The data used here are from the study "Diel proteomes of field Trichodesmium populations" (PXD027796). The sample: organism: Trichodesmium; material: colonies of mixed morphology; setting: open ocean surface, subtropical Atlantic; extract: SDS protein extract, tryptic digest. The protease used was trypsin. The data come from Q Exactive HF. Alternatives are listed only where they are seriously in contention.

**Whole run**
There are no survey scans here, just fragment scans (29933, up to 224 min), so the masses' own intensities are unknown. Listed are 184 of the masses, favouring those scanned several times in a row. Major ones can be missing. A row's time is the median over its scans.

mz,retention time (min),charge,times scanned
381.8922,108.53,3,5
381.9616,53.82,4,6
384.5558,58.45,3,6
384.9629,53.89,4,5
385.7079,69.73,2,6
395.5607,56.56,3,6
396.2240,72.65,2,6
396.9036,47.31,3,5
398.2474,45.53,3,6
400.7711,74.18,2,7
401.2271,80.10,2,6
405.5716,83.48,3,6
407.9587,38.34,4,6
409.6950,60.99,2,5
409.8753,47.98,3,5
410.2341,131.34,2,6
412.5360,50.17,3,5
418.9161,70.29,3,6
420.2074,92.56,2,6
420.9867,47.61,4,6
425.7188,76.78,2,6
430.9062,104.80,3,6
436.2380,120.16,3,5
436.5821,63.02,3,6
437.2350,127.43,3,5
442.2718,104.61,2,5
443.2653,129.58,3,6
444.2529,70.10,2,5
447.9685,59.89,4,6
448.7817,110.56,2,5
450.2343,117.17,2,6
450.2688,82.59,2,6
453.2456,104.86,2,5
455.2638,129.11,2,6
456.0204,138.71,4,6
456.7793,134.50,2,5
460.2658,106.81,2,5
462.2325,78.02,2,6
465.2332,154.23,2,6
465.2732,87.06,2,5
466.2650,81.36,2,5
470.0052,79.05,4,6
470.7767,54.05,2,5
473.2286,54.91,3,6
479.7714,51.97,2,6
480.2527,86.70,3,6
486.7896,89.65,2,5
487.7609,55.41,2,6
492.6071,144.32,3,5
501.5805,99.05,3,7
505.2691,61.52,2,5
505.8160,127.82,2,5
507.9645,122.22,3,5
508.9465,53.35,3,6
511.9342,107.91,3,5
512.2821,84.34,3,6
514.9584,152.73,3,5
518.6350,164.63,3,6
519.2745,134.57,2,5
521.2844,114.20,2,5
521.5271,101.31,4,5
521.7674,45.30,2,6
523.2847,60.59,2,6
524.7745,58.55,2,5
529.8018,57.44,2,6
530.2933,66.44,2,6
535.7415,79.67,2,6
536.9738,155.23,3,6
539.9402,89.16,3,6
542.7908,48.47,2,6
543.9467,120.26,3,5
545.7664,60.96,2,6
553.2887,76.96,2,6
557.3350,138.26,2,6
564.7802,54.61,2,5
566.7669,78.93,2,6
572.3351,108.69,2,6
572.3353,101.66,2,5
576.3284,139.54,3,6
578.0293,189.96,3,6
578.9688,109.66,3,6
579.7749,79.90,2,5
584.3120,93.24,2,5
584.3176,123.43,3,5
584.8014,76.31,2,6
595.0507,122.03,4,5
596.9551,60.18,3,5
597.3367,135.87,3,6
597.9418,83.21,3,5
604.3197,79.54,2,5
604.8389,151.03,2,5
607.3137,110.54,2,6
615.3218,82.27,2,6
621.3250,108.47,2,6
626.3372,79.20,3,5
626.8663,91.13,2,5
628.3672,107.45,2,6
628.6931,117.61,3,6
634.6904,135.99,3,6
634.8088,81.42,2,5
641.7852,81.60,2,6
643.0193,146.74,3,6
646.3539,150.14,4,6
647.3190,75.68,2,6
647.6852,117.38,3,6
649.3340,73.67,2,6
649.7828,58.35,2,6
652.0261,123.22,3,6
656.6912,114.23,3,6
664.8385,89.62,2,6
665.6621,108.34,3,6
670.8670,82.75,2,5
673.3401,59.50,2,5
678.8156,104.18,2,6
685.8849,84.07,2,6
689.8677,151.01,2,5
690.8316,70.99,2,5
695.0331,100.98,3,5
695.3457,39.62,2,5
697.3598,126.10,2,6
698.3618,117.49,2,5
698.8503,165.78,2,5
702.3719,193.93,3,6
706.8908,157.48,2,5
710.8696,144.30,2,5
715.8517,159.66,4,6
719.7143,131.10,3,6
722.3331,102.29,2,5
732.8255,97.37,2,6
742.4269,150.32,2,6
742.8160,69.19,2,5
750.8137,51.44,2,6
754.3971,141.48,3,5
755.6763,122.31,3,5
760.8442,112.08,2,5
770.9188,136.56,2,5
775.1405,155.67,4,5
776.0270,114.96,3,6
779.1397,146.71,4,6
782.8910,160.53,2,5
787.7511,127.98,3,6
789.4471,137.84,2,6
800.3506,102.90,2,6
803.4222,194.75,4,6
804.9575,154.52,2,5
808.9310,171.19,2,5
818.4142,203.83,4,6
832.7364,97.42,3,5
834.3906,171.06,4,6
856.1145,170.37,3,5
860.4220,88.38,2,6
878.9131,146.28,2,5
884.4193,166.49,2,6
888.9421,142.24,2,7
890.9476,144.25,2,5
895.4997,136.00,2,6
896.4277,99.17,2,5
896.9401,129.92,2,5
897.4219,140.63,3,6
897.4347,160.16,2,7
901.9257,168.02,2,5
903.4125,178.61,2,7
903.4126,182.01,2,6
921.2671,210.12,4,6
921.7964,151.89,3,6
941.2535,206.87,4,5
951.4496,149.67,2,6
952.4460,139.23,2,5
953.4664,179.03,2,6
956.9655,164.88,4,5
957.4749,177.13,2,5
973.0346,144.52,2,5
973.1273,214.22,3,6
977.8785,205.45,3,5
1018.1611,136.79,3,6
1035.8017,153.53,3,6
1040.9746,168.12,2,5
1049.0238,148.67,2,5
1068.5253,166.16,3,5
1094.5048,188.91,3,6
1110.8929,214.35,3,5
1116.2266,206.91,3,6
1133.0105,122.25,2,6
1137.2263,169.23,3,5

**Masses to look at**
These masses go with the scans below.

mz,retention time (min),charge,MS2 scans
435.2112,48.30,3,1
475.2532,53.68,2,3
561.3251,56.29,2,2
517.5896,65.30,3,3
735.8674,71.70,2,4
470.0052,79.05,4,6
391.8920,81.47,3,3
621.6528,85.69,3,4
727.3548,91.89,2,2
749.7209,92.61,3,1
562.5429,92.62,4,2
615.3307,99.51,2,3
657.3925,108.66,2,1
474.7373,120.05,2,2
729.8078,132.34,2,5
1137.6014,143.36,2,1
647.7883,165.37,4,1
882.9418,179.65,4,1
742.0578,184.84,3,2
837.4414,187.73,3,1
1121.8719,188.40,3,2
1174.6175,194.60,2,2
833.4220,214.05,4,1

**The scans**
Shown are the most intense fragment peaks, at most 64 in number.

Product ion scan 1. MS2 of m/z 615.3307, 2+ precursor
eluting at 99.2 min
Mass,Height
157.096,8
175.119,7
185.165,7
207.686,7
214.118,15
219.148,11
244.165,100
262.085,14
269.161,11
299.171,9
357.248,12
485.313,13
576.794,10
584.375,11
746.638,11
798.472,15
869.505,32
Plausible peptides:
* VGGM(ox)ADVVGALPK 0.99
Fragment annotation:
244.165 → y2
869.505 → y9
214.118 → b3
798.472 → y8
262.085 → GGM(ox) internal
357.248 → y3
584.375 → y6
157.096 → b2

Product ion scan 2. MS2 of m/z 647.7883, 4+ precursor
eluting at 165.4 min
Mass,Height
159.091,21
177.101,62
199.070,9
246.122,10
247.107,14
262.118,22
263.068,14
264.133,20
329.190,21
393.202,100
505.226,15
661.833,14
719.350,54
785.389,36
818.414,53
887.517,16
Plausible peptides:
* M(ox)DSDC(cam)WDVQLKFFDPENNRR 0.60
Fragment annotation:
393.202 → y6++
785.389 → y6
159.091 → Imm-W
661.833 → y10++
263.068 → b2
199.070 → b2-CH4SO

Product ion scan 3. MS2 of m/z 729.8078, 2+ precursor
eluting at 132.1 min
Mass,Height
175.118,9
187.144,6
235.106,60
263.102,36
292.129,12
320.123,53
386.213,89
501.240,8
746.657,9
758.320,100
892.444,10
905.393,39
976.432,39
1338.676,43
Plausible peptides:
* DFGYAFPC(cam)DGPGR 0.99
Fragment annotation:
758.320 → y7
386.213 → y4
235.106 → a2
320.123 → b3
976.432 → y9
905.393 → y8
263.102 → b2
292.129 → a3
175.118 → y1
501.240 → y5

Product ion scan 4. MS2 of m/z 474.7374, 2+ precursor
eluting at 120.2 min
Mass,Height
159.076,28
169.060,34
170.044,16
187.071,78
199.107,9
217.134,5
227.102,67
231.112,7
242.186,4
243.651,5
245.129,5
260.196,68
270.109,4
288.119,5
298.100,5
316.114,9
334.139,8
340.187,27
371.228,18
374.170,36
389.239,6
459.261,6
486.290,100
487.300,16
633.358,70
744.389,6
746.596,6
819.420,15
Plausible peptides: unassigned

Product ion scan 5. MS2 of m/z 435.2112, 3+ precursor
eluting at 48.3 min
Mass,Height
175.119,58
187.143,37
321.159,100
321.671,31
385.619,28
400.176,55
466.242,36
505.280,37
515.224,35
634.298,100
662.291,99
Plausible peptides:
* ERDNFHALC(pam)K 0.40
Fragment annotation:
321.159 → y2
634.298 → a5
662.291 → b5
400.176 → b6++
505.280 → y4
515.224 → b4
321.671 → y5++

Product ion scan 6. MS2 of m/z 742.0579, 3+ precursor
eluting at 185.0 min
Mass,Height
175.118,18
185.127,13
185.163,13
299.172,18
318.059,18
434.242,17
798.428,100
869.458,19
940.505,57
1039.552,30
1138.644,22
Plausible peptides:
* LANYLAGYGYVVAAPEIFHR 0.90
Fragment annotation:
798.428 → y6
940.505 → y8
1039.552 → y9
1138.644 → y10
869.458 → y7
299.172 → b3
175.118 → y1
185.127 → b2

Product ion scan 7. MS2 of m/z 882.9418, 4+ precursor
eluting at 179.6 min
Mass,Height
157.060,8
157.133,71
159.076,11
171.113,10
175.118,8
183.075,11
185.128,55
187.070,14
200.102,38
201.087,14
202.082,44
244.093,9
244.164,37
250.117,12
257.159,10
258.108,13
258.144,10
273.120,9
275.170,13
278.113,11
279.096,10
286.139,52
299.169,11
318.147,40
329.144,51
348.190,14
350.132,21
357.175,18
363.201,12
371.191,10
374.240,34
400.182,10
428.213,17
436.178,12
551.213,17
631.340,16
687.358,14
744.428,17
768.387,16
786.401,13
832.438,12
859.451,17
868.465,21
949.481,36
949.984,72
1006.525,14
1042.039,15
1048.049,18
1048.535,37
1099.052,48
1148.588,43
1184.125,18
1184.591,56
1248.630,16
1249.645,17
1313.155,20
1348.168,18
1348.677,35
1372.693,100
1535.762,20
Plausible peptides:
* LASNYDAVAQEAVDAIYAKYPSGSGKDIGAEVQK 0.90
Fragment annotation:
1372.693 → y14
949.984 → y18++ isotope
157.133 → a2
185.128 → b2
286.139 → DAV internal
329.144 → AQE internal
1099.052 → y21++
202.082 → SN internal
1148.588 → y22++
200.102 → AQ internal
1048.535 → y30+++
244.164 → a3
949.481 → y18++
1348.677 → y26++ isotope
374.240 → y3
350.132 → YDA internal
1535.762 → y15
1348.168 → y26++
357.175 → EVQ internal
1184.125 → y23++
859.451 → y8
428.213 → VAQE internal
744.428 → y7
1248.630 → y24++
768.387 → y15++
631.340 → y6
187.070 → DA internal
348.190 → AIY internal
201.087 → EA internal
258.108 → QE internal
275.170 → y2
832.438 → y16++
363.201 → YAK internal
436.178 → ASNY internal
250.117 → NY-CO internal
299.169 → VAQ internal
183.075 → EA-H2O internal
159.076 → AS internal
278.113 → NY internal
400.182 → AQEA internal
171.113 → AV internal
371.191 → IGAE internal
258.144 → y2-NH3
279.096 → YD internal
257.159 → y2-H2O
273.120 → ASN internal

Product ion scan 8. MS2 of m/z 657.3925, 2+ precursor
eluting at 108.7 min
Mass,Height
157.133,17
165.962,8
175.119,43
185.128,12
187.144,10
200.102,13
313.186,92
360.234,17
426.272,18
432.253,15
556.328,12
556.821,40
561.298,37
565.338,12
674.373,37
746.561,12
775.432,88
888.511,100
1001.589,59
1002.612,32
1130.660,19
Plausible peptides:
* LAQLLTIEKER 0.99
Fragment annotation:
888.511 → y7
313.186 → b3
775.432 → y6
1001.589 → y8
175.119 → y1
556.821 → y9-NH3++
561.298 → y4
674.373 → y5
426.272 → b4
157.133 → a2
432.253 → y3
200.102 → AQ internal
565.338 → y9++
556.328 → y9-H2O++
185.128 → b2

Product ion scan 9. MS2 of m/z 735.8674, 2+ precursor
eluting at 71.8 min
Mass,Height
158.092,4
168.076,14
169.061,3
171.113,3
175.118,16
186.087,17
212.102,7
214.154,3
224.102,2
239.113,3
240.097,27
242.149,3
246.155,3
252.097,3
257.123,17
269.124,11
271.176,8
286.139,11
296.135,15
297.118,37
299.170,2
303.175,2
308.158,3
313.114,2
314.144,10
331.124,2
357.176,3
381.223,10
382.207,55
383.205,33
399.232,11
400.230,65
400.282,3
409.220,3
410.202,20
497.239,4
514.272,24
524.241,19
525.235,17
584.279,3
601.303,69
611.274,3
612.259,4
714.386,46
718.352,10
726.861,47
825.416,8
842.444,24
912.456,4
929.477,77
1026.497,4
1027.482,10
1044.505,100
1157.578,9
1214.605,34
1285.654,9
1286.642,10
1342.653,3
Plausible peptides:
* QGAGIDSQISNPGAR 0.99
Fragment annotation:
1044.505 → y10
929.477 → y9
601.303 → y6
400.230 → y4
726.861 → precursor-H2O++
714.386 → y7
297.118 → b4-NH3
1214.605 → y12
383.205 → y4-NH3
240.097 → b3-NH3
842.444 → y8
514.272 → y5
410.202 → b5-NH3
524.241 → b6-H2O
257.123 → b3
186.087 → b2
175.118 → y1
296.135 → b4-H2O
168.076 → b2-H2O
269.124 → NPG internal
286.139 → GID internal
314.144 → b4
1027.482 → y10-NH3
1157.578 → y11
1285.654 → y13
825.416 → y8-NH3
212.102 → NP internal
612.259 → b7-NH3
912.456 → y9-NH3
158.092 → a2
1026.497 → y10-H2O
357.176 → AGID internal
584.279 → y6-NH3
611.274 → b7-H2O
239.113 → b3-H2O
214.154 → QI-CO internal
171.113 → GI internal
246.155 → y2
242.149 → QI internal
169.061 → b2-NH3
409.220 → b5-H2O
331.124 → DSQ internal
303.175 → y3
299.170 → GAGI internal
313.114 → DSQ-H2O internal

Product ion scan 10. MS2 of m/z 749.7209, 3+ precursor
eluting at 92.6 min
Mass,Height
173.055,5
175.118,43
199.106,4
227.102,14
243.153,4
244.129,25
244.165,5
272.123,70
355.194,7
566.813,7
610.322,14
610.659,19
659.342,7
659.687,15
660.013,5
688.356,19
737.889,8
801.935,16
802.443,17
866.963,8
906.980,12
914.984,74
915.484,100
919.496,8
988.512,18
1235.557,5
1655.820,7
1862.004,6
Plausible peptides:
* DGVFPEKVNEGRPYAGKIDR 0.90
Fragment annotation:
915.484 → y16++ isotope
914.984 → y16++
272.123 → b3
175.118 → y1
244.129 → a3
688.356 → y12++
988.512 → y17++
802.443 → y14++ isotope
801.935 → y14++
227.102 → PE internal
737.889 → y13++
919.496 → y8
355.194 → PEK internal
566.813 → y10++
173.055 → b2
199.106 → PE-CO internal

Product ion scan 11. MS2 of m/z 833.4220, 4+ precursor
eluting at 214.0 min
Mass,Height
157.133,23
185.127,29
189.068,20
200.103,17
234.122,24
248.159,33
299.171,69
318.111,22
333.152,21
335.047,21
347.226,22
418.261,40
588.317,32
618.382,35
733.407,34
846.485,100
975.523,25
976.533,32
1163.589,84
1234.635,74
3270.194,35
Plausible peptides:
* ALNFAATNAFQAAQTFSTAVAAGMELDSIAVTK 0.90
Fragment annotation:
846.485 → y8
1163.589 → y11
1234.635 → y12
299.171 → b3
418.261 → y4
618.382 → y6
733.407 → y7
248.159 → y2
588.317 → b6
185.127 → b2
975.523 → y9
157.133 → a2
318.111 → GME internal
347.226 → y3
333.152 → NFA internal
189.068 → GM internal
200.103 → QA internal

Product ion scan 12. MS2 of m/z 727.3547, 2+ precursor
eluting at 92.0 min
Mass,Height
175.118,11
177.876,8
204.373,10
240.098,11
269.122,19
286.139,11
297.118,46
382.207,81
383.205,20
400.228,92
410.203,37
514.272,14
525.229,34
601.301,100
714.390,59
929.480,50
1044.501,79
Relative to scan 9, this peptide measures about 17.03 Da lighter. The peaks in common include that scan's y1, y4, y5, y6, y7, y9 and y10. Shifted by that mass: that scan's b3 to 240.098, b4 to 297.118.
Plausible peptides:
* (pyro)-QGAGIDSQISNPGAR 0.99
Fragment annotation:
601.301 → y6
400.228 → y4
382.207 → a5
1044.501 → y10
714.390 → y7
929.480 → y9
297.118 → b4
410.203 → b5
525.229 → b6
383.205 → y4-NH3
269.122 → a4
514.272 → y5
175.118 → y1
286.139 → GID internal
240.098 → b3

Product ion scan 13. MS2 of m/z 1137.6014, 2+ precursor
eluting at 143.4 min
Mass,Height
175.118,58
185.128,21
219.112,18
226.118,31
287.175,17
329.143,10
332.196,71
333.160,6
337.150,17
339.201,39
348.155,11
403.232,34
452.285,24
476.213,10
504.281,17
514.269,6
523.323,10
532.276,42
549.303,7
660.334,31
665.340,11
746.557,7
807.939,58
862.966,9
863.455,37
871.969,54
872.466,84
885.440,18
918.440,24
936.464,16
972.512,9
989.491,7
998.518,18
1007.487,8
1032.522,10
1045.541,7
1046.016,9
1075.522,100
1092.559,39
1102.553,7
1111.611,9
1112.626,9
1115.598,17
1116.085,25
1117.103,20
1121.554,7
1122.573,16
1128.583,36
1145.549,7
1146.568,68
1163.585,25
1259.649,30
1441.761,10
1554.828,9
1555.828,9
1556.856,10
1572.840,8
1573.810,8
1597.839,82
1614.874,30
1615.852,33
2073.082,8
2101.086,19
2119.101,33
Plausible peptides:
* ALFAEQPQLIAPGGNAYTSR(me)R 0.55
Fragment annotation:
1075.522 → y10-NH3
872.466 → y16++ isotope
1597.839 → y15-NH3
332.196 → b3
1146.568 → y11-NH3
175.118 → y1
807.939 → y15++
871.969 → y16++
532.276 → b5
339.201 → PQL internal
1092.559 → y10
863.455 → y7-H2O
1128.583 → precursor-H2O++
403.232 → b4
226.118 → QP internal
660.334 → b6
1259.649 → y12-NH3
1614.874 → y15
1163.585 → y11
452.285 → PQLI internal
185.128 → b2
998.518 → b9
219.112 → FA internal
885.440 → b8
504.281 → a5
348.155 → FAE internal
329.143 → AEQ internal
523.323 → PQLIA internal
476.213 → FAEQ internal
1111.611 → b10
862.966 → y16-H2O++
2073.082 → y19-NH3
1045.541 → y19++
514.269 → b5-H2O

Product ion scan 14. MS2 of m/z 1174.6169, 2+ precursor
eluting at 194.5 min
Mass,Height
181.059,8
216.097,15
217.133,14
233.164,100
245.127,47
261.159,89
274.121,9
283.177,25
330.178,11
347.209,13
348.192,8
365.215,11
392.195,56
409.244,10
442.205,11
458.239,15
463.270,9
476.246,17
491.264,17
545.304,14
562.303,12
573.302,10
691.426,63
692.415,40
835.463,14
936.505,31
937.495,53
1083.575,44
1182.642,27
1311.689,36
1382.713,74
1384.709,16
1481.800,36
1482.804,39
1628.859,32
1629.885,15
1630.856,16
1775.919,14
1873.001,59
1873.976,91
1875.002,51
Plausible peptides:
* FLSQPFFVAEVFTGSPGKYVK 0.99
Fragment annotation:
233.164 → a2
261.159 → b2
1382.713 → y13
691.426 → y6
1873.001 → y17
392.195 → PFF internal
245.127 → PF internal
1083.575 → y10
1482.804 → y14 isotope
1481.800 → y14
1311.689 → y12
1628.859 → y15
936.505 → y9
1182.642 → y11
283.177 → PGK internal
476.246 → b4
491.264 → PFFV internal
458.239 → b4-H2O
216.097 → SQ internal
1775.919 → y16
835.463 → y8
545.304 → a5
217.133 → PF-CO internal
562.303 → PFFVA internal
330.178 → b3-H2O
409.244 → y3
573.302 → b5
348.192 → b3

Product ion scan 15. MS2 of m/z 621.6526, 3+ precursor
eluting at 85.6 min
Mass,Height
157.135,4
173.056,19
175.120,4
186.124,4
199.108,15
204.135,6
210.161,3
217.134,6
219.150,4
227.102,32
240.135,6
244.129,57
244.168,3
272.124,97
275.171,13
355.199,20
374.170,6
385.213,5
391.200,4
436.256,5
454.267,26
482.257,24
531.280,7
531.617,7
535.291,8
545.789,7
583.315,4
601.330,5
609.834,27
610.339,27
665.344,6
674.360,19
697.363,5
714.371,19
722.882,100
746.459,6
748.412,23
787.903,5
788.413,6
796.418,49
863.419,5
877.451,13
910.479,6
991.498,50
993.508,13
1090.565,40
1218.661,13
Relative to scan 10, this peptide measures about 384.20 Da lighter. Shared peaks include that scan's b2 and b3. Moved by the same mass, divided by the ion's charge: scan 10's y8 to 535.291 (y5 here), y13++ to 545.789 (y10++ here), y14++ to 609.834 (y11++ here), y16++ to 722.882 (y13++ here), y17++ to 796.418 (y14++ here).
Plausible peptides:
* DGVFPEKVNEGRPYAGK 0.99
Fragment annotation:
722.882 → y13++
272.124 → b3
244.129 → a3
991.498 → y9
796.418 → y14++
1090.565 → y10
227.102 → PE internal
610.339 → y11++ isotope
609.834 → y11++
454.267 → PEKV internal
748.412 → y7
355.199 → PEK internal
173.056 → b2
674.360 → y12++
714.371 → y13-NH3++
199.108 → PE-CO internal
1218.661 → y11
877.451 → y8
275.171 → y3
535.291 → y5
531.617 → y14+++ isotope
545.789 → y10++
531.280 → y14+++
204.135 → y2
374.170 → FPE internal
665.344 → y12-H2O++
787.903 → y14-NH3++
601.330 → y11-NH3++
583.315 → y16+++
186.124 → y2-H2O

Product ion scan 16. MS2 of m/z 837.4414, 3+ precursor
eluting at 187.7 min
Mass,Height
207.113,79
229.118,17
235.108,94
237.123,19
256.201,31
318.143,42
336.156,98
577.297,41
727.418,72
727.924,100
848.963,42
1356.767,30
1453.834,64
Plausible peptides:
* YATYAMLAGDPSILDERVLNGLK 0.60
Fragment annotation:
727.924 → y13++ isotope
336.156 → b3
235.108 → b2
207.113 → a2
727.418 → y13++
1453.834 → y13
318.143 → b3-H2O
848.963 → y16++
1356.767 → y12
229.118 → LD internal

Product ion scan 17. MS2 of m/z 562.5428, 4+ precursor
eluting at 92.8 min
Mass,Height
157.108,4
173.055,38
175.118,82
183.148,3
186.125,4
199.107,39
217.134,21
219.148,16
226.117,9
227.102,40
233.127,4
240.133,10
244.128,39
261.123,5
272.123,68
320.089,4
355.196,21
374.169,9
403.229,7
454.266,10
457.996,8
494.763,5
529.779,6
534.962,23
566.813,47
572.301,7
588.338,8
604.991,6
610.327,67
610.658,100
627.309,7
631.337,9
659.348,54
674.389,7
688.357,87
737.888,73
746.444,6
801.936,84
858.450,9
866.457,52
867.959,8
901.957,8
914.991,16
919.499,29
Same neutral mass as scan 10, at another charge and at about the same time. Recurring here: scan 10's b3, y1, y8, y10++, y12++, y13++, y14++ and y16++.
Plausible peptides:
* DGVFPEKVNEGRPYAGKIDR 0.99
Fragment annotation:
610.658 → y16+++ isotope
688.357 → y12++
801.936 → y14++
175.118 → y1
737.888 → y13++
272.123 → b3
610.327 → y16+++
659.348 → y17+++
866.457 → y15++
566.813 → y10++
227.102 → PE internal
199.107 → PE-CO internal
244.128 → a3
173.055 → b2
919.499 → y8
534.962 → y14+++
355.196 → PEK internal
914.991 → y16++
454.266 → PEKV internal
374.169 → FPE internal
631.337 → y11++
588.338 → y5
403.229 → y3
494.763 → y17++++
261.123 → PY internal
186.125 → GK internal
233.127 → PY-CO internal
157.108 → y1-H2O

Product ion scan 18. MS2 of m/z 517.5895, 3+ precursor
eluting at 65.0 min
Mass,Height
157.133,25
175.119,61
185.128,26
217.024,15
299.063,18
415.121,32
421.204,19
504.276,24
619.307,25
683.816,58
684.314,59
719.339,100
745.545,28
Plausible peptides: unidentified

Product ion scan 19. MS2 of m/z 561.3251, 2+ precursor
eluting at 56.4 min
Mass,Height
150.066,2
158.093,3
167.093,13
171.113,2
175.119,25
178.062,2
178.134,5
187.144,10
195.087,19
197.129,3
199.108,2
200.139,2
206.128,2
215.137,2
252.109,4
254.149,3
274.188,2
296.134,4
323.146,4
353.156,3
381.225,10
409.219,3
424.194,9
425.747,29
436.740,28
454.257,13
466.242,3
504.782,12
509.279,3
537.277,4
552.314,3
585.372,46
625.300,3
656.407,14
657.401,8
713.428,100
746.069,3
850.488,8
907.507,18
Plausible peptides: unknown

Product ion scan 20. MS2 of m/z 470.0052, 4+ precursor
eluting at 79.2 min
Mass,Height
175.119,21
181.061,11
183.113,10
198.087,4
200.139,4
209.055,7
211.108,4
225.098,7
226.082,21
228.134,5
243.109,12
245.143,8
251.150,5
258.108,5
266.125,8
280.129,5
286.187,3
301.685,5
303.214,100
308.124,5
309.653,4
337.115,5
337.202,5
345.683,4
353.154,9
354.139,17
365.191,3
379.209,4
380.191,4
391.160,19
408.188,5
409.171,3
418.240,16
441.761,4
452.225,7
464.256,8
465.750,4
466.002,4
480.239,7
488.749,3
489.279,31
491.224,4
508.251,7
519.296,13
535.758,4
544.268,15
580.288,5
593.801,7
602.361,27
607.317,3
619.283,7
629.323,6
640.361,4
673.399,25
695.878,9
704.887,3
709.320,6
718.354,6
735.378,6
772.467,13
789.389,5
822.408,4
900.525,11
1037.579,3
Plausible peptides: no confident match

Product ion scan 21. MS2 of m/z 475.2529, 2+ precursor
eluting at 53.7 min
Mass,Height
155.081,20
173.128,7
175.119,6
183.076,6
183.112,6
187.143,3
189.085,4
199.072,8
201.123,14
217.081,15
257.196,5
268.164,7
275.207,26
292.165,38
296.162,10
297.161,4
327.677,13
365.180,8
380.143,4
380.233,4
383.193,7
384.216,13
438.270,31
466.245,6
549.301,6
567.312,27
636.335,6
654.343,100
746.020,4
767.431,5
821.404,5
Plausible peptides:
* (pyro)-QALSEYKK 0.99
Fragment annotation:
654.343 → y5
292.165 → YK internal
438.270 → y3
567.312 → y4
275.207 → y2
155.081 → a2
217.081 → SE internal
201.123 → LS internal
327.677 → y5++
384.216 → y6++
296.162 → b3
199.072 → SE-H2O internal
365.180 → b4-H2O
268.164 → a3
173.128 → LS-CO internal
383.193 → b4
183.112 → LS-H2O internal
636.335 → y5-H2O
466.245 → precursor-H2O++
183.076 → b2
549.301 → y4-H2O
767.431 → y6
257.196 → y2-H2O
189.085 → SE-CO internal
380.143 → SEY internal

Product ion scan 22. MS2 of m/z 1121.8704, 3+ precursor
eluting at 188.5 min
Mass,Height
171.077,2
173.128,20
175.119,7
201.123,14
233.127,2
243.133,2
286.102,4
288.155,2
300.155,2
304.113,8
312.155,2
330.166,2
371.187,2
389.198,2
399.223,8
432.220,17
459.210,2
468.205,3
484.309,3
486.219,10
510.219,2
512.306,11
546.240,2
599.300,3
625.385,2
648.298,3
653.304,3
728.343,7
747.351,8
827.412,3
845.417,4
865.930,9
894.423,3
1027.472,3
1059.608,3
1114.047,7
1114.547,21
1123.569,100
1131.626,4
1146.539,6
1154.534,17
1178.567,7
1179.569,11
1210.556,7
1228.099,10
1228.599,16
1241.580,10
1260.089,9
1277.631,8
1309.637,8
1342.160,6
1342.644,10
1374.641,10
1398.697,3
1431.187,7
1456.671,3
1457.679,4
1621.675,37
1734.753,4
Plausible peptides: none found

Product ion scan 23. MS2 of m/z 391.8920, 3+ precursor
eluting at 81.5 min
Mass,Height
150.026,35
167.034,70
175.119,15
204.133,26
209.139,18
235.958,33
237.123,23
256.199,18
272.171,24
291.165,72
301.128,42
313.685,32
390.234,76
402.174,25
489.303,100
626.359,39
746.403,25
Plausible peptides: unidentified

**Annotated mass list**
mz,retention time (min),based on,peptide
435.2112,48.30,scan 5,ERDNFHALC(pam)K (only a guess)
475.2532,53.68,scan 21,(pyro)-QALSEYKK
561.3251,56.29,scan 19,unknown
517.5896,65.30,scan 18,unknown
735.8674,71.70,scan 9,QGAGIDSQISNPGAR
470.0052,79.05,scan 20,unknown
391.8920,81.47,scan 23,unknown
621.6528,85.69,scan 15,DGVFPEKVNEGRPYAGK
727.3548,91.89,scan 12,(pyro)-QGAGIDSQISNPGAR
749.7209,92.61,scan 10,DGVFPEKVNEGRPYAGKIDR
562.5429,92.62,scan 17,DGVFPEKVNEGRPYAGKIDR
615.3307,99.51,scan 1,VGGM(ox)ADVVGALPK
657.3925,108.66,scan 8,LAQLLTIEKER
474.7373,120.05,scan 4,unknown
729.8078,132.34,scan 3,DFGYAFPC(cam)DGPGR
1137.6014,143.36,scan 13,ALFAEQPQLIAPGGNAYTSR(me)R (uncertain)
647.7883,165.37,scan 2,M(ox)DSDC(cam)WDVQLKFFDPENNRR (uncertain)
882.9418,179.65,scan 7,LASNYDAVAQEAVDAIYAKYPSGSGKDIGAEVQK
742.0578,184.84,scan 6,LANYLAGYGYVVAAPEIFHR
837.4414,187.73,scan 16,YATYAMLAGDPSILDERVLNGLK (uncertain)
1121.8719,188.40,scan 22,unknown
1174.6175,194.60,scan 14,FLSQPFFVAEVFTGSPGKYVK
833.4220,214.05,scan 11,ALNFAATNAFQAAQTFSTAVAAGMELDSIAVTK